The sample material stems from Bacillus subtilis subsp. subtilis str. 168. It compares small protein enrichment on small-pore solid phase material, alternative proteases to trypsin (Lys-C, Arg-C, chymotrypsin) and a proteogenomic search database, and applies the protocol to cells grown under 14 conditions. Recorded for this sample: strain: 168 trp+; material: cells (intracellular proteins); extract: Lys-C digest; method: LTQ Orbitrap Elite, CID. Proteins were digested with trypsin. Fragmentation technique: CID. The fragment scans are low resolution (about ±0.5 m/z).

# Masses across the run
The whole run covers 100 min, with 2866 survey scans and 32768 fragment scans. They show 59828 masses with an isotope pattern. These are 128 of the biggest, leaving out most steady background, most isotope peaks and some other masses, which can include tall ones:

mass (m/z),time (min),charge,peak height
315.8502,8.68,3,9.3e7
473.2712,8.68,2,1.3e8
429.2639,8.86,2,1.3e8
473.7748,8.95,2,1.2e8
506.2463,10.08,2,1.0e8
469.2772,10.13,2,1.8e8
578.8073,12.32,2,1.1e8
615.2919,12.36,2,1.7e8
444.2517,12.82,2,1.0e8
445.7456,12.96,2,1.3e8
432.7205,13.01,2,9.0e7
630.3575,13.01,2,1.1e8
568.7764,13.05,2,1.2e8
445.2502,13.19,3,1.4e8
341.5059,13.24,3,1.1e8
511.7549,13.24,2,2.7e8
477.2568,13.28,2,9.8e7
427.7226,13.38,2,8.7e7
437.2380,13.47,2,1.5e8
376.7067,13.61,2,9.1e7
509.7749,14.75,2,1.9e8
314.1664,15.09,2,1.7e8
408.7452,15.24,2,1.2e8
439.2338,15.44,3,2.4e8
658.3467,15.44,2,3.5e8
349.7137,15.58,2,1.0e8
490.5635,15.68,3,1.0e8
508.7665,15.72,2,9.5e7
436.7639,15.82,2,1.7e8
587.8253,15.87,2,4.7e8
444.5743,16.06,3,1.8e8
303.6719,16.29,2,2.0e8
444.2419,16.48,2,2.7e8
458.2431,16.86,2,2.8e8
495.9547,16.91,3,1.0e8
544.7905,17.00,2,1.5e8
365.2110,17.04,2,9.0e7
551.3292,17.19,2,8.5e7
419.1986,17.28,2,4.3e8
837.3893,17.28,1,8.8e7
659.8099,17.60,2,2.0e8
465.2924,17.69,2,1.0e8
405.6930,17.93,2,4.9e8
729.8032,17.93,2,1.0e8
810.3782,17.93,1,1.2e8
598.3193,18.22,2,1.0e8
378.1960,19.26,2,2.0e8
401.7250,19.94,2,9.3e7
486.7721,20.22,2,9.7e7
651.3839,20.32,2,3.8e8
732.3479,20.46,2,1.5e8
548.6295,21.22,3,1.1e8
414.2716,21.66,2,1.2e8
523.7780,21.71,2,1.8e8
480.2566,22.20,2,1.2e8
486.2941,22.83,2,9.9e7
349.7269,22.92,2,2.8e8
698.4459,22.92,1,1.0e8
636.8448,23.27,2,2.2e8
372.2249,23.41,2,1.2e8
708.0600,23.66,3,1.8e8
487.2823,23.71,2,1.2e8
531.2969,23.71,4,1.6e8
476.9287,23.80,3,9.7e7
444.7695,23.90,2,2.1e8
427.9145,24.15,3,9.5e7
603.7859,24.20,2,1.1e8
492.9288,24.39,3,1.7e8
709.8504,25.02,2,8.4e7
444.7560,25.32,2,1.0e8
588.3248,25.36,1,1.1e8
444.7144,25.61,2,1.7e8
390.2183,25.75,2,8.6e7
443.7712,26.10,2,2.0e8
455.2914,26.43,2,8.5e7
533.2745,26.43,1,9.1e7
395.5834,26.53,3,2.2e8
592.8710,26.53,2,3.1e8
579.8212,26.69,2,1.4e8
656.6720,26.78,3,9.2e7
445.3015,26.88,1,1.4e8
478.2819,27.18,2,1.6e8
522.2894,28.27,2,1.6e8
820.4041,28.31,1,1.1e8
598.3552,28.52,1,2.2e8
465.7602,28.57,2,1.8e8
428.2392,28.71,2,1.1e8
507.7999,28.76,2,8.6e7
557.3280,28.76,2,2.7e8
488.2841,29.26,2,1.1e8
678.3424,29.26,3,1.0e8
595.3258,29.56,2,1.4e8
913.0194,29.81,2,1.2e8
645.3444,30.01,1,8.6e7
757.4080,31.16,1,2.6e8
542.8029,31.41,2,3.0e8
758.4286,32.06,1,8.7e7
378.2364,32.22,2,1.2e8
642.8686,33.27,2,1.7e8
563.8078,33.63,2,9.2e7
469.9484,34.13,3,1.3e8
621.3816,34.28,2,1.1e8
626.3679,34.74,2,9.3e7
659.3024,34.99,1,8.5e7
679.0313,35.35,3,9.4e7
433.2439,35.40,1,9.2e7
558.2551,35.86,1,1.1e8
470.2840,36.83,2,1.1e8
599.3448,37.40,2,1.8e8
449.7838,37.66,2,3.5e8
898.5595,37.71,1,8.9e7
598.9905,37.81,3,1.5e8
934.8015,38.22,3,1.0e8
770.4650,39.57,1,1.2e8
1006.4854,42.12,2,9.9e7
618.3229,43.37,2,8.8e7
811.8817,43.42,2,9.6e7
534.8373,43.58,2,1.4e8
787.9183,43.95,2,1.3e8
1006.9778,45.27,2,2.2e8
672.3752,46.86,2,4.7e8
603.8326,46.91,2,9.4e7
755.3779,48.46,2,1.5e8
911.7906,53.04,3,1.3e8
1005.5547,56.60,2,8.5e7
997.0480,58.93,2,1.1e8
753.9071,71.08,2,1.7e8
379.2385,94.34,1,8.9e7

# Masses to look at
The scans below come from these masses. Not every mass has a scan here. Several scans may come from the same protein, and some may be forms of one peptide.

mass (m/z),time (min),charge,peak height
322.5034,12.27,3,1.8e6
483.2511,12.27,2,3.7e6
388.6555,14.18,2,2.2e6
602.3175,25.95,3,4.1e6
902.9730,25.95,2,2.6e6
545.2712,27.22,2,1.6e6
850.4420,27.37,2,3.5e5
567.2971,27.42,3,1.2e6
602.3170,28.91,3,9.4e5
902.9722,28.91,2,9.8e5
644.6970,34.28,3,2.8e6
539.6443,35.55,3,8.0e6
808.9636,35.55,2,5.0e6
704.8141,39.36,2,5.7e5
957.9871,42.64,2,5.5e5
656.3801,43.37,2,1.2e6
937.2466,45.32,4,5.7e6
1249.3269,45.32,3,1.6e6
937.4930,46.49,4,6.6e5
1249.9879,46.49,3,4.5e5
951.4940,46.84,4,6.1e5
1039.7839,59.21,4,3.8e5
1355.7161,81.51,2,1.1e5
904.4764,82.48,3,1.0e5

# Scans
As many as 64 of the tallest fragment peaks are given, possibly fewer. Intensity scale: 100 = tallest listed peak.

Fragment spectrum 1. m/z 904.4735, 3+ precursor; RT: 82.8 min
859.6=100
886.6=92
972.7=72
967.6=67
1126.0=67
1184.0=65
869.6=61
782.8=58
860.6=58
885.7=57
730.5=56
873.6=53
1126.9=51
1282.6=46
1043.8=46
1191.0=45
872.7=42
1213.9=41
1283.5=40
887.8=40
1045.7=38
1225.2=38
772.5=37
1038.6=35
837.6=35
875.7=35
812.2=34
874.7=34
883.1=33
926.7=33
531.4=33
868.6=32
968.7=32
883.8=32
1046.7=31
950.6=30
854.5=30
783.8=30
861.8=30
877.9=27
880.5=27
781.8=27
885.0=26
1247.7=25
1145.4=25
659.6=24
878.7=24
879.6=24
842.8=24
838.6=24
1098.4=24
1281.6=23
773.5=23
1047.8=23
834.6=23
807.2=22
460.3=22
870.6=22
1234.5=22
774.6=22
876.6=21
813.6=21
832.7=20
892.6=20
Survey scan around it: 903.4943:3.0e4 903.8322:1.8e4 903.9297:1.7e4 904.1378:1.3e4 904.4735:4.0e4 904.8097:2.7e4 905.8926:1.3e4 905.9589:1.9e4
Putative peptide: NETPDALLIASGSEVGLAIEAQAELAK with an M+1 precursor
Chance of being right: 70%
From: Transketolase (tkt, P45694), if the peptide is right
Identified fragments:
859.6=100 = y8
886.6=92 = unknown
972.7=72 = y9
967.6=67 = b9
1126.0=67 = unknown
1184.0=65 = y24(2+)
869.6=61 = unknown
782.8=58 = unknown
860.6=58 = y8 iso1
885.7=57 = unknown
730.5=56 = y7
873.6=53 = unknown
1126.9=51 = unknown
1282.6=46 = unknown
1043.8=46 = y10
1191.0=45 = b24(2+)
872.7=42 = y18(2+)
1213.9=41 = y12
1283.5=40 = unknown
887.8=40 = unknown
1045.7=38 = unknown
1225.2=38 = unknown
772.5=37 = unknown
1038.6=35 = b10
837.6=35 = unknown
875.7=35 = unknown
812.2=34 = unknown
874.7=34 = unknown
883.1=33 = unknown
926.7=33 = b19(2+)
531.4=33 = y5
868.6=32 = unknown
968.7=32 = b9 iso1
883.8=32 = unknown
1046.7=31 = unknown
950.6=30 = unknown
854.5=30 = b8
783.8=30 = unknown
861.8=30 = unknown
877.9=27 = unknown
880.5=27 = unknown
781.8=27 = unknown
885.0=26 = unknown
1247.7=25 = unknown
1145.4=25 = unknown
659.6=24 = y6
878.7=24 = unknown
879.6=24 = unknown
842.8=24 = unknown
838.6=24 = unknown
1098.4=24 = unknown
1281.6=23 = unknown
773.5=23 = unknown
1047.8=23 = unknown
834.6=23 = b17(2+)
807.2=22 = unknown
460.3=22 = y4
870.6=22 = unknown
1234.5=22 = y25(2+)
774.6=22 = unknown
876.6=21 = unknown
813.6=21 = unknown
832.7=20 = unknown
892.6=20 = unknown

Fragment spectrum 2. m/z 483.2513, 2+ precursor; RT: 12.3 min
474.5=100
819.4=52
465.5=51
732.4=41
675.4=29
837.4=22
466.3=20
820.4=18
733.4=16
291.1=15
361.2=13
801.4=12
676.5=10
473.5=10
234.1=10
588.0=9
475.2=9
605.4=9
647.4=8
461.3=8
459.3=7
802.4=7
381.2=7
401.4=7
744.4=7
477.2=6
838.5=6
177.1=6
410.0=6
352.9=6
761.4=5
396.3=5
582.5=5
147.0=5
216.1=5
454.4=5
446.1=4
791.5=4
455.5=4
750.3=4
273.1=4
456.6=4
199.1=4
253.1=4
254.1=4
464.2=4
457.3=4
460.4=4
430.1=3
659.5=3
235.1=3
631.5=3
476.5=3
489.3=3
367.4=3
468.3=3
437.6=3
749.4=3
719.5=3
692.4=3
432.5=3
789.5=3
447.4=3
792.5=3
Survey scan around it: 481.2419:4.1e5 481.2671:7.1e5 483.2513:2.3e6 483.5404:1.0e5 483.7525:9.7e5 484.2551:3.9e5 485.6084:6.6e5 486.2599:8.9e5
Putative peptide: GFRQWGSK
Chance of being right: 99%
From: Transketolase (tkt, P45694)
Identified fragments:
474.5=100 = prec-H2O(2+)
819.4=52 = b7
465.5=51 = unknown
732.4=41 = b6
675.4=29 = b5
837.4=22 = unknown
466.3=20 = unknown
820.4=18 = b7 iso1
733.4=16 = b6 iso1
291.1=15 = y3
361.2=13 = b3
801.4=12 = b7-H2O
676.5=10 = b5 iso1
473.5=10 = unknown
234.1=10 = y2
588.0=9 = unknown
475.2=9 = unknown
605.4=9 = y5
647.4=8 = unknown
461.3=8 = unknown
459.3=7 = y4-H2O
802.4=7 = unknown
381.2=7 = unknown
401.4=7 = unknown
744.4=7 = y6-NH3
477.2=6 = y4
838.5=6 = unknown
177.1=6 = a2
410.0=6 = unknown
352.9=6 = unknown
761.4=5 = y6
396.3=5 = unknown
582.5=5 = unknown
147.0=5 = y1
216.1=5 = unknown
454.4=5 = unknown
446.1=4 = unknown
791.5=4 = unknown
455.5=4 = unknown
750.3=4 = unknown
273.1=4 = unknown
456.6=4 = unknown
199.1=4 = unknown
253.1=4 = unknown
254.1=4 = unknown
464.2=4 = unknown
457.3=4 = unknown
460.4=4 = unknown
430.1=3 = unknown
659.5=3 = unknown
235.1=3 = unknown
631.5=3 = unknown
476.5=3 = unknown
489.3=3 = b4
367.4=3 = unknown
468.3=3 = unknown
437.6=3 = unknown
749.4=3 = unknown
719.5=3 = unknown
692.4=3 = unknown
432.5=3 = unknown
789.5=3 = unknown
447.4=3 = unknown
792.5=3 = unknown

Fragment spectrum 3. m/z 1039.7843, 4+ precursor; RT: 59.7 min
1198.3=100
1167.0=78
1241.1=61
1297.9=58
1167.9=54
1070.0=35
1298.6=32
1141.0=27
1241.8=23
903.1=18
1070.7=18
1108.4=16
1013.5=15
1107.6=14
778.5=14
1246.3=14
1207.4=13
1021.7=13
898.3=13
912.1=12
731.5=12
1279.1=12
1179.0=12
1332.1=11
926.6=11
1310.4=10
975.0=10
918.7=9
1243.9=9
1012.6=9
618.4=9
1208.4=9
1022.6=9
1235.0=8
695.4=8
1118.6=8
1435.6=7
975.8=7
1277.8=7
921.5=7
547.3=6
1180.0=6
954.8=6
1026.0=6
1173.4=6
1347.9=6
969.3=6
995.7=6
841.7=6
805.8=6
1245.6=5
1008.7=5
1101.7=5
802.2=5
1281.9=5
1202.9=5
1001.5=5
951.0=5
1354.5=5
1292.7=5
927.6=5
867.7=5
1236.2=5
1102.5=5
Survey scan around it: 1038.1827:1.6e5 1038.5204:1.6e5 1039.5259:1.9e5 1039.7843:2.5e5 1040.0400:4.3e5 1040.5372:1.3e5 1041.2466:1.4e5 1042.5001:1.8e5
Putative peptide: YTGLEGDVLGIDRFGASAPGETIINEYGFSVPNVVN[Deamidated]RVK with an M+1 precursor
Chance of being right: 45%
Runners-up: YTGLEGDVLGIDRFGASAPGETIINEYGFSVPN[Deamidated]VVNRVK with an M+1 precursor (40%)
From: Transketolase (tkt, P45694)
Identified fragments (first sequence):
1198.3=100 = y34(3+)
1167.0=78 = y21(2+)
1241.1=61 = y35(3+)
1297.9=58 = y37(3+)
1167.9=54 = unknown
1070.0=35 = y30(3+)
1298.6=32 = unknown
1141.0=27 = y32(3+)
1241.8=23 = y11-H2O
903.1=18 = unknown
1070.7=18 = unknown
1108.4=16 = unknown
1013.5=15 = y28(3+)
1107.6=14 = unknown
778.5=14 = y21(3+)
1246.3=14 = y23(2+)
1207.4=13 = unknown
1021.7=13 = unknown
898.3=13 = unknown
912.1=12 = b18(2+)
731.5=12 = unknown
1279.1=12 = unknown
1179.0=12 = y33(3+)
1332.1=11 = unknown
926.6=11 = y8
1310.4=10 = y25(2+)
975.0=10 = y17(2+) or y27(3+)
918.7=9 = y16(2+)
1243.9=9 = unknown
1012.6=9 = unknown
618.4=9 = unknown
1208.4=9 = unknown
1022.6=9 = unknown
1235.0=8 = unknown
695.4=8 = b13(2+)
1118.6=8 = unknown
1435.6=7 = unknown
975.8=7 = unknown
1277.8=7 = unknown
921.5=7 = unknown
547.3=6 = unknown
1180.0=6 = unknown
954.8=6 = unknown
1026.0=6 = unknown
1173.4=6 = unknown
1347.9=6 = unknown
969.3=6 = unknown
995.7=6 = unknown
841.7=6 = unknown
805.8=6 = unknown
1245.6=5 = unknown
1008.7=5 = unknown
1101.7=5 = unknown
802.2=5 = y22(3+)
1281.9=5 = y24(2+)
1202.9=5 = y22(2+)
1001.5=5 = unknown
951.0=5 = unknown
1354.5=5 = unknown
1292.7=5 = unknown
927.6=5 = y8 iso1
867.7=5 = unknown
1236.2=5 = unknown
1102.5=5 = unknown

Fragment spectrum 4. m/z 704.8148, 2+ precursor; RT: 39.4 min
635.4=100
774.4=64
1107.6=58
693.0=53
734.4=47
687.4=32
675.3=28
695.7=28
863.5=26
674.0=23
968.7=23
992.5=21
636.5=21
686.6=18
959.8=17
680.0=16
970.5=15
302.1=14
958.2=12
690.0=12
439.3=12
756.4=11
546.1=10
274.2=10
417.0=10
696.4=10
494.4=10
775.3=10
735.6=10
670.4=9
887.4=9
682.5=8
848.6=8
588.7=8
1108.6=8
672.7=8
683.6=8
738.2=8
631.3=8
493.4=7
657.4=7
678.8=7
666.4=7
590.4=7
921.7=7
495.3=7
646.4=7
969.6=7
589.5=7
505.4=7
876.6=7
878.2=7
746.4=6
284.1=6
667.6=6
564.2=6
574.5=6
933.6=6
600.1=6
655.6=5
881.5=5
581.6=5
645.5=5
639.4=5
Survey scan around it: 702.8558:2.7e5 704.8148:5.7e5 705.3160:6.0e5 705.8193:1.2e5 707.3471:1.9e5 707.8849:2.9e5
Putative peptide: DWDQ[Deamidated]EVPVYEK
Chance of being right: 99%
From: Transketolase (tkt, P45694)
Identified fragments:
635.4=100 = y5
774.4=64 = b6
1107.6=58 = y9
693.0=53 = unknown
734.4=47 = y6
687.4=32 = unknown
675.3=28 = b5
695.7=28 = prec-H2O(2+)
863.5=26 = y7
674.0=23 = unknown
968.7=23 = unknown
992.5=21 = y8
636.5=21 = y5 iso1
686.6=18 = unknown
959.8=17 = unknown
680.0=16 = unknown
970.5=15 = b8
302.1=14 = b2
958.2=12 = unknown
690.0=12 = unknown
439.3=12 = y3
756.4=11 = b6-H2O
546.1=10 = b4
274.2=10 = a2
417.0=10 = unknown
696.4=10 = unknown
494.4=10 = unknown
775.3=10 = b6 iso1
735.6=10 = y6 iso1
670.4=9 = unknown
887.4=9 = unknown
682.5=8 = unknown
848.6=8 = unknown
588.7=8 = unknown
1108.6=8 = y9 iso1
672.7=8 = unknown
683.6=8 = unknown
738.2=8 = unknown
631.3=8 = unknown
493.4=7 = unknown
657.4=7 = b5-H2O
678.8=7 = unknown
666.4=7 = unknown
590.4=7 = unknown
921.7=7 = unknown
495.3=7 = unknown
646.4=7 = unknown
969.6=7 = unknown
589.5=7 = unknown
505.4=7 = unknown
876.6=7 = unknown
878.2=7 = unknown
746.4=6 = a6
284.1=6 = b2-H2O
667.6=6 = unknown
564.2=6 = unknown
574.5=6 = unknown
933.6=6 = unknown
600.1=6 = unknown
655.6=5 = unknown
881.5=5 = unknown
581.6=5 = unknown
645.5=5 = unknown
639.4=5 = unknown

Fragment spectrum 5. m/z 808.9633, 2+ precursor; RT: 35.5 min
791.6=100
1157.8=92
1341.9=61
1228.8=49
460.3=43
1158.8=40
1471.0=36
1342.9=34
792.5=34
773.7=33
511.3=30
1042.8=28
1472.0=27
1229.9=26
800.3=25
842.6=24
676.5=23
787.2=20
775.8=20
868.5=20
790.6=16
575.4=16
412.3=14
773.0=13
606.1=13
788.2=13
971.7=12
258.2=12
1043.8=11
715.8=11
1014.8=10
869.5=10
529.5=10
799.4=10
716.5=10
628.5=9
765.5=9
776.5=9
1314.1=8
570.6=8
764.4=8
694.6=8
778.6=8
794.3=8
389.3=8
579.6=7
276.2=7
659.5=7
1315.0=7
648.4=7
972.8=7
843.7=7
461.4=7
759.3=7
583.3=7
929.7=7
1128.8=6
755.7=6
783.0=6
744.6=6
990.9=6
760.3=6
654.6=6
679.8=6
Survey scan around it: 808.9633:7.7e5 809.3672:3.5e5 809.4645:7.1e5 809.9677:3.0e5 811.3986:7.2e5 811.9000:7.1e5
Putative peptide: SVATIRTLSIDAIEK
Chance of being right: 99%
From: Transketolase (tkt, P45694)
Identified fragments:
791.6=100 = unknown
1157.8=92 = b11
1341.9=61 = b13
1228.8=49 = b12
460.3=43 = y4
1158.8=40 = b11 iso1
1471.0=36 = b14
1342.9=34 = b13 iso1
792.5=34 = unknown
773.7=33 = unknown
511.3=30 = unknown
1042.8=28 = b10
1472.0=27 = b14 iso1
1229.9=26 = b12 iso1
800.3=25 = prec-H2O(2+)
842.6=24 = b8
676.5=23 = unknown
787.2=20 = unknown
775.8=20 = unknown
868.5=20 = unknown
790.6=16 = unknown
575.4=16 = y5
412.3=14 = unknown
773.0=13 = unknown
606.1=13 = unknown
788.2=13 = unknown
971.7=12 = y9-H2O
258.2=12 = b3
1043.8=11 = b10 iso1
715.8=11 = unknown
1014.8=10 = unknown
869.5=10 = unknown
529.5=10 = unknown
799.4=10 = unknown
716.5=10 = unknown
628.5=9 = b6
765.5=9 = y14(2+)
776.5=9 = unknown
1314.1=8 = unknown
570.6=8 = unknown
764.4=8 = unknown
694.6=8 = unknown
778.6=8 = unknown
794.3=8 = unknown
389.3=8 = y3
579.6=7 = b11(2+)
276.2=7 = y2
659.5=7 = unknown
1315.0=7 = unknown
648.4=7 = unknown
972.8=7 = y9-H2O iso1
843.7=7 = b8 iso1
461.4=7 = y4 iso1
759.3=7 = unknown
583.3=7 = unknown
929.7=7 = b9
1128.8=6 = y10-NH3
755.7=6 = unknown
783.0=6 = unknown
744.6=6 = unknown
990.9=6 = unknown
760.3=6 = unknown
654.6=6 = unknown
679.8=6 = unknown

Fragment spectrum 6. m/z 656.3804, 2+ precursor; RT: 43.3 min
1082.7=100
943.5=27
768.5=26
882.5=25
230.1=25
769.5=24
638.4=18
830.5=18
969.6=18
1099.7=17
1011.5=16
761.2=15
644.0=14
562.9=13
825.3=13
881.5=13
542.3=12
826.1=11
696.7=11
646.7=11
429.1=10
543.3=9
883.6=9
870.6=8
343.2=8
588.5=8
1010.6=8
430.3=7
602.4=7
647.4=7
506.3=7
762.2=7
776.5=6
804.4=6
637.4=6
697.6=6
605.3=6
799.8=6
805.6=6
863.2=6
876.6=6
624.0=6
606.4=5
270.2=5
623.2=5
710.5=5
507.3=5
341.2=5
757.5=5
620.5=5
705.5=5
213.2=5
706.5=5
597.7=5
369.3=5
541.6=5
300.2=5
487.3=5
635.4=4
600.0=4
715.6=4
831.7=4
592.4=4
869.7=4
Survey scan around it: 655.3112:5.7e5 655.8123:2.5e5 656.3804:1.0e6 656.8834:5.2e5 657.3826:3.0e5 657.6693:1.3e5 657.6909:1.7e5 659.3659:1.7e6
Putative peptide: IVGVLDID[Carbamidomethyl]SPVK
Chance of being right: 70%
From: Protein YtsP (ytsP, O34553), if the peptide is right
Identified fragments:
1082.7=100 = y10-NH3
943.5=27 = y8
768.5=26 = unknown
882.5=25 = b8
230.1=25 = unknown
769.5=24 = unknown
638.4=18 = unknown
830.5=18 = y7
969.6=18 = b9
1099.7=17 = y10
1011.5=16 = unknown
761.2=15 = unknown
644.0=14 = unknown
562.9=13 = unknown
825.3=13 = unknown
881.5=13 = unknown
542.3=12 = unknown
826.1=11 = unknown
696.7=11 = unknown
646.7=11 = unknown
429.1=10 = unknown
543.3=9 = unknown
883.6=9 = b8 iso1
870.6=8 = unknown
343.2=8 = y3
588.5=8 = unknown
1010.6=8 = unknown
430.3=7 = y4
602.4=7 = y5
647.4=7 = unknown
506.3=7 = unknown
762.2=7 = unknown
776.5=6 = unknown
804.4=6 = unknown
637.4=6 = unknown
697.6=6 = unknown
605.3=6 = unknown
799.8=6 = unknown
805.6=6 = unknown
863.2=6 = unknown
876.6=6 = unknown
624.0=6 = unknown
606.4=5 = unknown
270.2=5 = b3
623.2=5 = unknown
710.5=5 = b7
507.3=5 = unknown
341.2=5 = unknown
757.5=5 = unknown
620.5=5 = unknown
705.5=5 = unknown
213.2=5 = b2
706.5=5 = unknown
597.7=5 = unknown
369.3=5 = b4
541.6=5 = unknown
300.2=5 = unknown
487.3=5 = unknown
635.4=4 = unknown
600.0=4 = y11(2+)
715.6=4 = unknown
831.7=4 = unknown
592.4=4 = unknown
869.7=4 = unknown

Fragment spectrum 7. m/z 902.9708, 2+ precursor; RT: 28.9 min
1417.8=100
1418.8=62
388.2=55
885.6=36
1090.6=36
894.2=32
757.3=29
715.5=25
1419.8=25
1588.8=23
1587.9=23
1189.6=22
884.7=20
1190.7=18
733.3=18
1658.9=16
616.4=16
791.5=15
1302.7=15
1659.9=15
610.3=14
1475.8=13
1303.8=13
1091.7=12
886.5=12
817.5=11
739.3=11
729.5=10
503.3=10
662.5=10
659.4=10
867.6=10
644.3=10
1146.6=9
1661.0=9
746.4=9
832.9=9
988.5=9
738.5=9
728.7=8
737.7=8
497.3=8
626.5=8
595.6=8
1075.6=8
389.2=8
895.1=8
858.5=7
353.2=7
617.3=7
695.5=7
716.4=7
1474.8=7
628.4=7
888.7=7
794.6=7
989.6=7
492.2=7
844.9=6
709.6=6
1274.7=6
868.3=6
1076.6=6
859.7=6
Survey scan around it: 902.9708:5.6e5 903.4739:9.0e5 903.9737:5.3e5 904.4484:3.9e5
Putative peptide: GSSLASRASSGEVLN[Deamidated]GLAK
Chance of being right: 98%
From: Transketolase (tkt, P45694)
Identified fragments:
1417.8=100 = b15
1418.8=62 = b15 iso1
388.2=55 = y4
885.6=36 = unknown
1090.6=36 = b12
894.2=32 = prec-H2O(2+)
757.3=29 = unknown
715.5=25 = y7
1419.8=25 = unknown
1588.8=23 = b17 iso1
1587.9=23 = b17
1189.6=22 = b13
884.7=20 = unknown
1190.7=18 = b13 iso1
733.3=18 = unknown
1658.9=16 = b18
616.4=16 = y6
791.5=15 = unknown
1302.7=15 = y13 or b14
1659.9=15 = b18 iso1
610.3=14 = unknown
1475.8=13 = unknown
1303.8=13 = unknown
1091.7=12 = b12 iso1
886.5=12 = unknown
817.5=11 = b9
739.3=11 = unknown
729.5=10 = unknown
503.3=10 = b6 or y5
662.5=10 = unknown
659.4=10 = b7
867.6=10 = unknown
644.3=10 = unknown
1146.6=9 = y12
1661.0=9 = unknown
746.4=9 = unknown
832.9=9 = unknown
988.5=9 = y10
738.5=9 = unknown
728.7=8 = unknown
737.7=8 = unknown
497.3=8 = unknown
626.5=8 = unknown
595.6=8 = unknown
1075.6=8 = y11
389.2=8 = y4 iso1
895.1=8 = unknown
858.5=7 = unknown
353.2=7 = unknown
617.3=7 = y6 iso1
695.5=7 = y14(2+)
716.4=7 = y7 iso1
1474.8=7 = b16
628.4=7 = unknown
888.7=7 = unknown
794.6=7 = b17(2+)
989.6=7 = y10 iso1
492.2=7 = unknown
844.9=6 = unknown
709.6=6 = b15(2+)
1274.7=6 = a14
868.3=6 = unknown
1076.6=6 = y11 iso1
859.7=6 = unknown

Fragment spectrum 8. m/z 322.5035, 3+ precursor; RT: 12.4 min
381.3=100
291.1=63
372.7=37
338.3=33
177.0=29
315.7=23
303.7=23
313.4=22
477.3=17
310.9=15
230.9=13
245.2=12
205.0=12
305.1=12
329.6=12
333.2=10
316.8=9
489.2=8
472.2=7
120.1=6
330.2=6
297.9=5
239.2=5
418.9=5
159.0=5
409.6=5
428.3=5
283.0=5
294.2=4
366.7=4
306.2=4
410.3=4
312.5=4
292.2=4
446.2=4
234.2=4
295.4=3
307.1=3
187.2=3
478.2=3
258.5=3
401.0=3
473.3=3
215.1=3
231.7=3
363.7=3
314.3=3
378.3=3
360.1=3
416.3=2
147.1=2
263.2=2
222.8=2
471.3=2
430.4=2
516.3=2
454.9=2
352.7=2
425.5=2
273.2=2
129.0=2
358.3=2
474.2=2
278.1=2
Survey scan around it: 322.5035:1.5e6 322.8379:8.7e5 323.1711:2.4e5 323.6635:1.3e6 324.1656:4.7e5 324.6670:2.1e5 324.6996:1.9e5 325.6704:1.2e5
Same neutral mass as scan 2, in a different charge state and at about the same time. The peaks in common include scan 2's b4, y1, y2, y3 and y4.
Putative peptide: GFRQWGSK
Chance of being right: 99%
From: Transketolase (tkt, P45694)
Identified fragments:
381.3=100 = y6(2+)
291.1=63 = y3
372.7=37 = unknown
338.3=33 = b5(2+)
177.0=29 = a2
315.7=23 = unknown
303.7=23 = unknown
313.4=22 = unknown
477.3=17 = y4
310.9=15 = unknown
230.9=13 = unknown
245.2=12 = b4(2+)
205.0=12 = b2
305.1=12 = unknown
329.6=12 = unknown
333.2=10 = a3
316.8=9 = unknown
489.2=8 = b4
472.2=7 = unknown
120.1=6 = Imm-F
330.2=6 = unknown
297.9=5 = unknown
239.2=5 = unknown
418.9=5 = unknown
159.0=5 = Imm-W
409.6=5 = unknown
428.3=5 = unknown
283.0=5 = unknown
294.2=4 = unknown
366.7=4 = unknown
306.2=4 = unknown
410.3=4 = unknown
312.5=4 = unknown
292.2=4 = unknown
446.2=4 = unknown
234.2=4 = y2
295.4=3 = unknown
307.1=3 = unknown
187.2=3 = unknown
478.2=3 = y4 iso1
258.5=3 = unknown
401.0=3 = unknown
473.3=3 = unknown
215.1=3 = unknown
231.7=3 = unknown
363.7=3 = unknown
314.3=3 = unknown
378.3=3 = unknown
360.1=3 = unknown
416.3=2 = unknown
147.1=2 = y1
263.2=2 = unknown
222.8=2 = unknown
471.3=2 = unknown
430.4=2 = unknown
516.3=2 = unknown
454.9=2 = unknown
352.7=2 = unknown
425.5=2 = unknown
273.2=2 = unknown
129.0=2 = unknown
358.3=2 = unknown
474.2=2 = unknown
278.1=2 = unknown

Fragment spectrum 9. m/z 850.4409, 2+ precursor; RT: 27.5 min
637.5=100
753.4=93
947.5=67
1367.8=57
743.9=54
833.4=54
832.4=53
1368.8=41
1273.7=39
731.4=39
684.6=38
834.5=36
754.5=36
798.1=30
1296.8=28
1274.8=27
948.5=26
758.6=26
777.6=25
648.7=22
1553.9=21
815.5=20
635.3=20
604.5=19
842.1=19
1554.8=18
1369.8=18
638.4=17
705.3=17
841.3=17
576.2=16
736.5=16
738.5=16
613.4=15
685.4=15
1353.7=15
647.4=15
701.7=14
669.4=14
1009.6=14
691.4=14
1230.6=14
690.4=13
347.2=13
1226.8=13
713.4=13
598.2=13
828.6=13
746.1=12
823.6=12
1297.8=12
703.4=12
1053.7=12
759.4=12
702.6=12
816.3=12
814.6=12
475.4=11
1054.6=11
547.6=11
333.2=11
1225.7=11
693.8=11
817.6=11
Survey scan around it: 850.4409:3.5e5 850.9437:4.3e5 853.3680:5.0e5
Putative peptide: SLIRPADGNETAAAWK
Chance of being right: 98%
From: Transketolase (tkt, P45694)
Identified fragments:
637.5=100 = unknown
753.4=93 = b7
947.5=67 = y9
1367.8=57 = b14
743.9=54 = unknown
833.4=54 = unknown
832.4=53 = unknown
1368.8=41 = b14 iso1
1273.7=39 = unknown
731.4=39 = unknown
684.6=38 = b14(2+)
834.5=36 = unknown
754.5=36 = b7 iso1
798.1=30 = unknown
1296.8=28 = b13
1274.8=27 = unknown
948.5=26 = y9 iso1
758.6=26 = unknown
777.6=25 = b15(2+)
648.7=22 = unknown
1553.9=21 = b15
815.5=20 = unknown
635.3=20 = unknown
604.5=19 = unknown
842.1=19 = unknown
1554.8=18 = b15 iso1
1369.8=18 = unknown
638.4=17 = unknown
705.3=17 = unknown
841.3=17 = prec-H2O(2+)
576.2=16 = unknown
736.5=16 = b7-NH3
738.5=16 = unknown
613.4=15 = unknown
685.4=15 = unknown
1353.7=15 = unknown
647.4=15 = y6
701.7=14 = unknown
669.4=14 = unknown
1009.6=14 = unknown
691.4=14 = unknown
1230.6=14 = y12
690.4=13 = unknown
347.2=13 = unknown
1226.8=13 = unknown
713.4=13 = unknown
598.2=13 = unknown
828.6=13 = unknown
746.1=12 = unknown
823.6=12 = unknown
1297.8=12 = b13 iso1
703.4=12 = unknown
1053.7=12 = b10
759.4=12 = unknown
702.6=12 = unknown
816.3=12 = unknown
814.6=12 = unknown
475.4=11 = y4
1054.6=11 = unknown
547.6=11 = unknown
333.2=11 = y2
1225.7=11 = b12
693.8=11 = y13(2+)
817.6=11 = unknown

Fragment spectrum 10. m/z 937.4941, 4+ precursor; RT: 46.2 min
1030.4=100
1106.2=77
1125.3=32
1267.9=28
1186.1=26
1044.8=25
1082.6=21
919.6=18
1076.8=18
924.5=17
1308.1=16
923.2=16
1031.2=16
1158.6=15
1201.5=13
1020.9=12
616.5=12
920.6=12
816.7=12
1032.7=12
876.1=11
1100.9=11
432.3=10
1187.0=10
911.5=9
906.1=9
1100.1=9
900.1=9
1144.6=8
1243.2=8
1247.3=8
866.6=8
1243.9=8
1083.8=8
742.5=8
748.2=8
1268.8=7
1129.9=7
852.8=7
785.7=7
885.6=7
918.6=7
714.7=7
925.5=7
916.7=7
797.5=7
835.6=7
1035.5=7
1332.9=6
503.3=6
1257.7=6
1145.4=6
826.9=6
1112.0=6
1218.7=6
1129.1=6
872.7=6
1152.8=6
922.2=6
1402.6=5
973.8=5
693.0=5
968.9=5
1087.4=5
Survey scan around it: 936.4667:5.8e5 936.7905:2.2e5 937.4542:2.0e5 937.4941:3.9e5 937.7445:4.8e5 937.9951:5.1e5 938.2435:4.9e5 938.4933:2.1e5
Putative peptide: LAVQSTDHPTALVLTRQNLPTIDQTSEEALAGVEK with an M+1 precursor
Chance of being right: 55%
Runners-up: LAVQ[Deamidated]STDHPTALVLTRQNLPTIDQTSEEALAGVEK (15%); LAVQSTDHPTALVLTRQN[Deamidated]LPTIDQTSEEALAGVEK (5%); LAVQSTDHPTALVLTRQ[Deamidated]NLPTIDQTSEEALAGVEK (5%)
From: Transketolase (tkt, P45694), if the peptide is right
Identified fragments (first sequence):
1030.4=100 = b19(2+)
1106.2=77 = unknown
1125.3=32 = unknown
1267.9=28 = unknown
1186.1=26 = b22(2+)
1044.8=25 = unknown
1082.6=21 = unknown
919.6=18 = unknown
1076.8=18 = unknown
924.5=17 = unknown
1308.1=16 = unknown
923.2=16 = unknown
1031.2=16 = unknown
1158.6=15 = unknown
1201.5=13 = unknown
1020.9=12 = b28(3+)
616.5=12 = y6
920.6=12 = unknown
816.7=12 = y8
1032.7=12 = y10
876.1=11 = y24(3+)
1100.9=11 = unknown
432.3=10 = y4
1187.0=10 = unknown
911.5=9 = unknown
906.1=9 = unknown
1100.1=9 = unknown
900.1=9 = unknown
1144.6=8 = unknown
1243.2=8 = b23(2+)
1247.3=8 = unknown
866.6=8 = unknown
1243.9=8 = unknown
1083.8=8 = unknown
742.5=8 = unknown
748.2=8 = unknown
1268.8=7 = unknown
1129.9=7 = unknown
852.8=7 = unknown
785.7=7 = unknown
885.6=7 = unknown
918.6=7 = unknown
714.7=7 = unknown
925.5=7 = unknown
916.7=7 = b17(2+)
797.5=7 = unknown
835.6=7 = unknown
1035.5=7 = unknown
1332.9=6 = unknown
503.3=6 = y5
1257.7=6 = unknown
1145.4=6 = unknown
826.9=6 = unknown
1112.0=6 = unknown
1218.7=6 = unknown
1129.1=6 = unknown
872.7=6 = unknown
1152.8=6 = unknown
922.2=6 = unknown
1402.6=5 = unknown
973.8=5 = b18(2+)
693.0=5 = unknown
968.9=5 = unknown
1087.4=5 = unknown

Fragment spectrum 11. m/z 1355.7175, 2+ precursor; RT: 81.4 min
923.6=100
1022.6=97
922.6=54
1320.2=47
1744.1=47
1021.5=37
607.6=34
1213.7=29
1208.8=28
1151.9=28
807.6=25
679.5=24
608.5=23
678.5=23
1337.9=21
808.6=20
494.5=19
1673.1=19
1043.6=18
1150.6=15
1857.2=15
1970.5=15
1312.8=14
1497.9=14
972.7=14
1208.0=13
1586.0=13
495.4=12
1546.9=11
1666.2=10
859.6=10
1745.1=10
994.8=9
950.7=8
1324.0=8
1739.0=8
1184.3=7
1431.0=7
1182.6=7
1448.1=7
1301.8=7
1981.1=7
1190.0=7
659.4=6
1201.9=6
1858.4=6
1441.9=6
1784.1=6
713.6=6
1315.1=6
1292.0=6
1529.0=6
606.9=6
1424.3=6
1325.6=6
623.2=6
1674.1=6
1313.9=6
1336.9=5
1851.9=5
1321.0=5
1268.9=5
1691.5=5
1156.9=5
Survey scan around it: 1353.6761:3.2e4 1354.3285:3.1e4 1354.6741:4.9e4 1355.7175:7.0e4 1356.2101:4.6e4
Putative peptide: NETPDALLIASGSEVGLAIEAQAELAK
Chance of being right: 99%
From: Transketolase (tkt, P45694)
Identified fragments:
923.6=100 = unknown
1022.6=97 = unknown
922.6=54 = unknown
1320.2=47 = unknown
1744.1=47 = y18
1021.5=37 = b10-NH3
607.6=34 = unknown
1213.7=29 = y12
1208.8=28 = unknown
1151.9=28 = unknown
807.6=25 = unknown
679.5=24 = unknown
608.5=23 = unknown
678.5=23 = unknown
1337.9=21 = unknown
808.6=20 = unknown
494.5=19 = unknown
1673.1=19 = y17
1043.6=18 = y10
1150.6=15 = unknown
1857.2=15 = y19
1970.5=15 = y20
1312.8=14 = y13
1497.9=14 = b15
972.7=14 = y9
1208.0=13 = unknown
1586.0=13 = y16
495.4=12 = unknown
1546.9=11 = unknown
1666.2=10 = unknown
859.6=10 = y8
1745.1=10 = y18 iso1
994.8=9 = unknown
950.7=8 = b9-NH3
1324.0=8 = unknown
1739.0=8 = b18
1184.3=7 = unknown
1431.0=7 = unknown
1182.6=7 = b12
1448.1=7 = unknown
1301.8=7 = unknown
1981.1=7 = b20
1190.0=7 = unknown
659.4=6 = y6
1201.9=6 = unknown
1858.4=6 = y19 iso1
1441.9=6 = y14
1784.1=6 = unknown
713.6=6 = unknown
1315.1=6 = unknown
1292.0=6 = unknown
1529.0=6 = y15
606.9=6 = unknown
1424.3=6 = unknown
1325.6=6 = unknown
623.2=6 = unknown
1674.1=6 = y17 iso1
1313.9=6 = y13 iso1
1336.9=5 = unknown
1851.9=5 = b19
1321.0=5 = unknown
1268.9=5 = unknown
1691.5=5 = unknown
1156.9=5 = y11

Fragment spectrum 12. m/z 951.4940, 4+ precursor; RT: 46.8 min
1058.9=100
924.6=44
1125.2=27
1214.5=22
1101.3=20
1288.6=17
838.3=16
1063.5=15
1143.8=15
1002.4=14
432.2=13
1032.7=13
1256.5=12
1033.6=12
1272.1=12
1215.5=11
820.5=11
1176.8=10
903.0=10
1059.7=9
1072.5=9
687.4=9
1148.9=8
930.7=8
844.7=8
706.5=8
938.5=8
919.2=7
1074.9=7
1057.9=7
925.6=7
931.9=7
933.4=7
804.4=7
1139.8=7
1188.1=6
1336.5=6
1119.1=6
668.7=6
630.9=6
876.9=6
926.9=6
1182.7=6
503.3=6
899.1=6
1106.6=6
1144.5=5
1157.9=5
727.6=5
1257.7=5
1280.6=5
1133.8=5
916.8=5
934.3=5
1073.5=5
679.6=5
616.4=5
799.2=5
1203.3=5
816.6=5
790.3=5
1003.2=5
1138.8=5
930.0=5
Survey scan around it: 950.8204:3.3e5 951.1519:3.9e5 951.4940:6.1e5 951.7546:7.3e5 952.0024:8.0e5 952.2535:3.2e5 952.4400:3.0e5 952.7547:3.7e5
Putative peptide: LAVQSTD[Carbamidomethyl]HPTALVLTRQNLPTIDQTSEEALAGVEK
Chance of being right: 20%
Runners-up: LAVQSTDH[Carbamidomethyl]PTALVLTRQNLPTIDQTSEEALAGVEK (15%)
Same sequence; the site is what is uncertain.
From: Transketolase (tkt, P45694), if the peptide is right
Identified fragments (first sequence):
1058.9=100 = b19(2+)
924.6=44 = b25(3+)
1125.2=27 = unknown
1214.5=22 = b22(2+)
1101.3=20 = b30(3+)
1288.6=17 = unknown
838.3=16 = y23(3+)
1063.5=15 = b29(3+)
1143.8=15 = b32(3+)
1002.4=14 = b18(2+)
432.2=13 = y4
1032.7=13 = y10
1256.5=12 = y23(2+)
1033.6=12 = unknown
1272.1=12 = b23(2+)
1215.5=11 = unknown
820.5=11 = unknown
1176.8=10 = b33(3+)
903.0=10 = unknown
1059.7=9 = unknown
1072.5=9 = unknown
687.4=9 = y7
1148.9=8 = unknown
930.7=8 = unknown
844.7=8 = unknown
706.5=8 = unknown
938.5=8 = unknown
919.2=7 = unknown
1074.9=7 = unknown
1057.9=7 = unknown
925.6=7 = unknown
931.9=7 = unknown
933.4=7 = unknown
804.4=7 = unknown
1139.8=7 = unknown
1188.1=6 = unknown
1336.5=6 = unknown
1119.1=6 = unknown
668.7=6 = unknown
630.9=6 = unknown
876.9=6 = unknown
926.9=6 = unknown
1182.7=6 = unknown
503.3=6 = y5
899.1=6 = unknown
1106.6=6 = unknown
1144.5=5 = unknown
1157.9=5 = unknown
727.6=5 = unknown
1257.7=5 = unknown
1280.6=5 = unknown
1133.8=5 = unknown
916.8=5 = unknown
934.3=5 = unknown
1073.5=5 = unknown
679.6=5 = unknown
616.4=5 = y6
799.2=5 = unknown
1203.3=5 = unknown
816.6=5 = unknown
790.3=5 = unknown
1003.2=5 = unknown
1138.8=5 = unknown
930.0=5 = unknown

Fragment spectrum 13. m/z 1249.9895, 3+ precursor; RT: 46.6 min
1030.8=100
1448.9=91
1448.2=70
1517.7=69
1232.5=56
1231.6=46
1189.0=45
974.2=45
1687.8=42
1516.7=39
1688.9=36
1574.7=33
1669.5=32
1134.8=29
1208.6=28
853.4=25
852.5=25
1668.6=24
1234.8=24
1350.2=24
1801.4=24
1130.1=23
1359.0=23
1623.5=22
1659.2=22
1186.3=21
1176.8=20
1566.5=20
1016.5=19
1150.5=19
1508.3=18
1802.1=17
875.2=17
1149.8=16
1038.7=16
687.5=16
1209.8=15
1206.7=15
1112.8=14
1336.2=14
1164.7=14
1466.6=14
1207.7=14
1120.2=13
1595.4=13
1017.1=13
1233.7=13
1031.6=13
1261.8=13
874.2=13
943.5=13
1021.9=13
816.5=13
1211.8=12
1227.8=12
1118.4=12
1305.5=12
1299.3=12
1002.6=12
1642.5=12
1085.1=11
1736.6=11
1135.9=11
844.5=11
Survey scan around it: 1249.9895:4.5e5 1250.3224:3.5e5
Putative peptide: LAVQSTDHPTALVLTRQ[Deamidated]N[Deamidated]LPTIDQTSEEALAGVEK
Chance of being right: 40%
Runners-up: LAVQ[Deamidated]STDHPTALVLTRQNLPTIDQTSEEALAGVEK with an M+1 precursor (15%); LAVQSTDHPTALVLTRQN[Deamidated]LPTIDQ[Deamidated]TSEEALAGVEK (10%); LAVQSTDHPTALVLTRQ[Deamidated]NLPTIDQ[Deamidated]TSEEALAGVEK (10%)
From: Transketolase (tkt, P45694), if the peptide is right
Identified fragments (first sequence):
1030.8=100 = unknown
1448.9=91 = y27(2+)
1448.2=70 = unknown
1517.7=69 = y28(2+)
1232.5=56 = unknown
1231.6=46 = unknown
1189.0=45 = y33(3+)
974.2=45 = unknown
1687.8=42 = y16 or b32(2+)
1516.7=39 = unknown
1688.9=36 = unknown
1574.7=33 = y29(2+)
1669.5=32 = unknown
1134.8=29 = unknown
1208.6=28 = y22(2+)
853.4=25 = unknown
852.5=25 = b8
1668.6=24 = unknown
1234.8=24 = b12
1350.2=24 = y25(2+) or b25-H2O(2+)
1801.4=24 = unknown
1130.1=23 = b21(2+)
1359.0=23 = b25(2+)
1623.5=22 = b30(2+)
1659.2=22 = b31(2+)
1186.3=21 = unknown
1176.8=20 = unknown
1566.5=20 = unknown
1016.5=19 = unknown
1150.5=19 = unknown
1508.3=18 = unknown
1802.1=17 = unknown
875.2=17 = unknown
1149.8=16 = unknown
1038.7=16 = unknown
687.5=16 = y7
1209.8=15 = unknown
1206.7=15 = unknown
1112.8=14 = unknown
1336.2=14 = unknown
1164.7=14 = unknown
1466.6=14 = unknown
1207.7=14 = unknown
1120.2=13 = unknown
1595.4=13 = unknown
1017.1=13 = unknown
1233.7=13 = unknown
1031.6=13 = unknown
1261.8=13 = y12
874.2=13 = unknown
943.5=13 = unknown
1021.9=13 = unknown
816.5=13 = y8
1211.8=12 = unknown
1227.8=12 = unknown
1118.4=12 = unknown
1305.5=12 = unknown
1299.3=12 = b24-H2O(2+)
1002.6=12 = unknown
1642.5=12 = unknown
1085.1=11 = unknown
1736.6=11 = unknown
1135.9=11 = unknown
844.5=11 = y16(2+)

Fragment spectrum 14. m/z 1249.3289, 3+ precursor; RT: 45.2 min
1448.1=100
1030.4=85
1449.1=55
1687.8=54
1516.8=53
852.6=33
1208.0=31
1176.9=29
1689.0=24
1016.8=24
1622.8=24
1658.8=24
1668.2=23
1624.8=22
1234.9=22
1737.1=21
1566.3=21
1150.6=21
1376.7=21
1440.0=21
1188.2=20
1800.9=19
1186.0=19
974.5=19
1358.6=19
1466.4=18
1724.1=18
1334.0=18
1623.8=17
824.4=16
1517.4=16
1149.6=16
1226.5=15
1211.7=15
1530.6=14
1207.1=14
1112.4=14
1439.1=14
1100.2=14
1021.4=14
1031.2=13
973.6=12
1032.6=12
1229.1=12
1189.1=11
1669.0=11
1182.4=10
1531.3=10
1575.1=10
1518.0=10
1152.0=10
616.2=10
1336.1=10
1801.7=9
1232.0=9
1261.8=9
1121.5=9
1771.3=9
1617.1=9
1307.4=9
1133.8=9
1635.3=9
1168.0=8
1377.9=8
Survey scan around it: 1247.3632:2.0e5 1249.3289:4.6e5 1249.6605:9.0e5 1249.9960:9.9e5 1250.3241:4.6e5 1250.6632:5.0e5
Putative peptide: LAVQSTDHPTALVLTRQNLPTIDQTSEEALAGVEK
Chance of being right: 99%
From: Transketolase (tkt, P45694)
Identified fragments:
1448.1=100 = y27(2+)
1030.4=85 = b19(2+)
1449.1=55 = unknown
1687.8=54 = y16
1516.8=53 = y28(2+)
852.6=33 = b8 or b16(2+)
1208.0=31 = unknown
1176.9=29 = b22-H2O(2+)
1689.0=24 = unknown
1016.8=24 = unknown
1622.8=24 = b30(2+)
1658.8=24 = unknown
1668.2=23 = y31(2+)
1624.8=22 = y30(2+)
1234.9=22 = unknown
1737.1=21 = unknown
1566.3=21 = unknown
1150.6=21 = y21(2+)
1376.7=21 = y13
1440.0=21 = unknown
1188.2=20 = y33(3+)
1800.9=19 = y17 or b34(2+)
1186.0=19 = b22(2+)
974.5=19 = unknown
1358.6=19 = unknown
1466.4=18 = unknown
1724.1=18 = unknown
1334.0=18 = b13
1623.8=17 = unknown
824.4=16 = unknown
1517.4=16 = unknown
1149.6=16 = unknown
1226.5=15 = unknown
1211.7=15 = unknown
1530.6=14 = b28(2+)
1207.1=14 = y22(2+)
1112.4=14 = unknown
1439.1=14 = unknown
1100.2=14 = y20(2+)
1021.4=14 = unknown
1031.2=13 = unknown
973.6=12 = b18(2+)
1032.6=12 = y10
1229.1=12 = unknown
1189.1=11 = unknown
1669.0=11 = unknown
1182.4=10 = unknown
1531.3=10 = unknown
1575.1=10 = unknown
1518.0=10 = unknown
1152.0=10 = unknown
616.2=10 = y6
1336.1=10 = unknown
1801.7=9 = unknown
1232.0=9 = unknown
1261.8=9 = y12
1121.5=9 = b11
1771.3=9 = unknown
1617.1=9 = unknown
1307.4=9 = b24(2+)
1133.8=9 = y11
1635.3=9 = unknown
1168.0=8 = unknown
1377.9=8 = y13 iso1

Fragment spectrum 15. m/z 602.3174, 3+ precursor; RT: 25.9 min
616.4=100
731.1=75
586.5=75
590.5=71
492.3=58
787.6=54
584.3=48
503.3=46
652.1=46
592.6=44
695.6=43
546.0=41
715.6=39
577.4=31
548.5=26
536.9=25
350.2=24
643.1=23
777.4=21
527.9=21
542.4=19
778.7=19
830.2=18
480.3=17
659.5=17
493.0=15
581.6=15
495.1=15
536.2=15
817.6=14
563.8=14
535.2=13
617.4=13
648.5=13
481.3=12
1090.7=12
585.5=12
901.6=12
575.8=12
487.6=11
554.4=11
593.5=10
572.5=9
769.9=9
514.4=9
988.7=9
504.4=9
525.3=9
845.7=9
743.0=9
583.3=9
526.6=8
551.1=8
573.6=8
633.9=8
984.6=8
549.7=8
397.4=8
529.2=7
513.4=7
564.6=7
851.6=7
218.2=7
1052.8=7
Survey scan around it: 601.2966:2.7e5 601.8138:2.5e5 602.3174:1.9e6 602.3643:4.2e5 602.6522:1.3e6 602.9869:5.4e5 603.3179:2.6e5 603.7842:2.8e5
The same neutral mass as scan 7, in a different charge state, but 3 min earlier. Shared peaks include that scan's b7, b9, y6, y7, y10 and y14(2+).
Putative peptide: GSSLASRASSGEVLN[Deamidated]GLAK
Chance of being right: 95%
From: Transketolase (tkt, P45694)
Identified fragments:
616.4=100 = y6
731.1=75 = y15(2+)
586.5=75 = b13-H2O(2+)
590.5=71 = unknown
492.3=58 = unknown
787.6=54 = y16(2+)
584.3=48 = unknown
503.3=46 = y5 or b6
652.1=46 = y13(2+) or b14(2+)
592.6=44 = unknown
695.6=43 = y14(2+)
546.0=41 = b12(2+)
715.6=39 = y7
577.4=31 = unknown
548.5=26 = unknown
536.9=25 = b12-H2O(2+)
350.2=24 = unknown
643.1=23 = b14-H2O(2+) or y13-H2O(2+)
777.4=21 = unknown
527.9=21 = unknown
542.4=19 = unknown
778.7=19 = y16-H2O(2+)
830.2=18 = b18(2+)
480.3=17 = unknown
659.5=17 = b7
493.0=15 = unknown
581.6=15 = unknown
495.1=15 = y10(2+)
536.2=15 = unknown
817.6=14 = b9
563.8=14 = unknown
535.2=13 = unknown
617.4=13 = y6 iso1
648.5=13 = unknown
481.3=12 = unknown
1090.7=12 = unknown
585.5=12 = unknown
901.6=12 = y9
575.8=12 = unknown
487.6=11 = unknown
554.4=11 = unknown
593.5=10 = unknown
572.5=9 = unknown
769.9=9 = unknown
514.4=9 = unknown
988.7=9 = y10
504.4=9 = unknown
525.3=9 = unknown
845.7=9 = unknown
743.0=9 = unknown
583.3=9 = unknown
526.6=8 = unknown
551.1=8 = unknown
573.6=8 = unknown
633.9=8 = unknown
984.6=8 = unknown
549.7=8 = unknown
397.4=8 = unknown
529.2=7 = unknown
513.4=7 = unknown
564.6=7 = unknown
851.6=7 = unknown
218.2=7 = y2
1052.8=7 = unknown

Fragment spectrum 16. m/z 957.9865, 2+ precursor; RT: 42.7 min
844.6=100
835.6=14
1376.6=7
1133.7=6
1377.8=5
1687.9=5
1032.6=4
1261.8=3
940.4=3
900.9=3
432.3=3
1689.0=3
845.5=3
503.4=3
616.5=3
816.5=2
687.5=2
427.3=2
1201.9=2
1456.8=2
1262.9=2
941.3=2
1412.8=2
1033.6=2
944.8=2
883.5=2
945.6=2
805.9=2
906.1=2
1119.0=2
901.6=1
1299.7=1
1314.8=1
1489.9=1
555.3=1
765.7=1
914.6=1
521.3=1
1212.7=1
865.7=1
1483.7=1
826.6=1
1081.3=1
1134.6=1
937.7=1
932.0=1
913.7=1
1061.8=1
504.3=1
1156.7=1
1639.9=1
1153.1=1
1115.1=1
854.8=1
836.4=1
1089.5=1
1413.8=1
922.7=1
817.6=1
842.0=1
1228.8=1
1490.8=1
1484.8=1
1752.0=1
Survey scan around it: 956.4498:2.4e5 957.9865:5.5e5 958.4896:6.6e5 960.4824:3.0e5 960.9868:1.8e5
Relative to scan 14, the neutral mass is about 1831.01 Da lighter. Shared peaks include that scan's y6, y10, y11, y12, y13 and y16.
Putative peptide: NLPTIDQTSEEALAGVEK
Chance of being right: 99%
From: Transketolase (tkt, P45694)
Identified fragments:
844.6=100 = y16(2+)
835.6=14 = y16-H2O(2+)
1376.6=7 = y13
1133.7=6 = y11
1377.8=5 = y13 iso1
1687.9=5 = y16
1032.6=4 = y10
1261.8=3 = y12
940.4=3 = unknown
900.9=3 = unknown
432.3=3 = y4
1689.0=3 = y16 iso1
845.5=3 = unknown
503.4=3 = y5
616.5=3 = y6
816.5=2 = y8
687.5=2 = y7
427.3=2 = unknown
1201.9=2 = unknown
1456.8=2 = unknown
1262.9=2 = y12 iso1
941.3=2 = unknown
1412.8=2 = unknown
1033.6=2 = y10 iso1
944.8=2 = unknown
883.5=2 = unknown
945.6=2 = unknown
805.9=2 = unknown
906.1=2 = unknown
1119.0=2 = unknown
901.6=1 = unknown
1299.7=1 = unknown
1314.8=1 = unknown
1489.9=1 = unknown
555.3=1 = unknown
765.7=1 = unknown
914.6=1 = unknown
521.3=1 = unknown
1212.7=1 = unknown
865.7=1 = unknown
1483.7=1 = unknown
826.6=1 = unknown
1081.3=1 = unknown
1134.6=1 = y11 iso1
937.7=1 = unknown
932.0=1 = unknown
913.7=1 = unknown
1061.8=1 = unknown
504.3=1 = y5 iso1
1156.7=1 = unknown
1639.9=1 = unknown
1153.1=1 = unknown
1115.1=1 = unknown
854.8=1 = unknown
836.4=1 = unknown
1089.5=1 = unknown
1413.8=1 = unknown
922.7=1 = unknown
817.6=1 = y8 iso1
842.0=1 = unknown
1228.8=1 = unknown
1490.8=1 = unknown
1484.8=1 = unknown
1752.0=1 = unknown

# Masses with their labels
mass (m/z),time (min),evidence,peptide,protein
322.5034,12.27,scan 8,GFRQWGSK,tkt
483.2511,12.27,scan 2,GFRQWGSK,tkt
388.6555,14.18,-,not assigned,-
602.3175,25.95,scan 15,GSSLASRASSGEVLN[Deamidated]GLAK,tkt
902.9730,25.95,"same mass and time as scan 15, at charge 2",GSSLASRASSGEVLN[Deamidated]GLAK,tkt
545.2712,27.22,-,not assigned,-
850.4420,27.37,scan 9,SLIRPADGNETAAAWK,tkt
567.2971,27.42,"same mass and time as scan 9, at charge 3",SLIRPADGNETAAAWK,tkt
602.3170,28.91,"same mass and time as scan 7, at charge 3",GSSLASRASSGEVLN[Deamidated]GLAK,tkt
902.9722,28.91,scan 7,GSSLASRASSGEVLN[Deamidated]GLAK,tkt
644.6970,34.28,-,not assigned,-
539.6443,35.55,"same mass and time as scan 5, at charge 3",SVATIRTLSIDAIEK,tkt
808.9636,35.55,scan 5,SVATIRTLSIDAIEK,tkt
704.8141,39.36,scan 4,DWDQ[Deamidated]EVPVYEK,tkt
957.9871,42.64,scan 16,NLPTIDQTSEEALAGVEK,tkt
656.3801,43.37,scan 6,IVGVLDID[Carbamidomethyl]SPVK (uncertain),"ytsP, if the peptide is right"
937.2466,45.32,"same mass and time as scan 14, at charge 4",LAVQSTDHPTALVLTRQNLPTIDQTSEEALAGVEK,tkt
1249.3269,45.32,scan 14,LAVQSTDHPTALVLTRQNLPTIDQTSEEALAGVEK,tkt
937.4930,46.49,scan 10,LAVQSTDHPTALVLTRQNLPTIDQTSEEALAGVEK with an M+1 precursor (uncertain),"tkt, if the peptide is right"
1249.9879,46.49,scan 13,LAVQSTDHPTALVLTRQ[Deamidated]N[Deamidated]LPTIDQTSEEALAGVEK (only a guess),"tkt, if the peptide is right"
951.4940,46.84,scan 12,LAVQSTD[Carbamidomethyl]HPTALVLTRQNLPTIDQTSEEALAGVEK (only a guess),"tkt, if the peptide is right"
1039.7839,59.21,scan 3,YTGLEGDVLGIDRFGASAPGETIINEYGFSVPNVVN[Deamidated]RVK with an M+1 precursor (uncertain),tkt
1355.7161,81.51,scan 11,NETPDALLIASGSEVGLAIEAQAELAK,tkt
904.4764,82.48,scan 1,NETPDALLIASGSEVGLAIEAQAELAK with an M+1 precursor (uncertain),"tkt, if the peptide is right"

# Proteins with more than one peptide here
- Scans 2, 3, 4, 5, 7, 8, 9, 11, 14, 15 and 16: 9 peptides of Transketolase (tkt, P45694). These scans cover residues 8-22, 90-97, 340-369, 489-539, 549-575 and 624-662 of its 667 residues. Scans 1, 10, 12 and 13 may belong here too.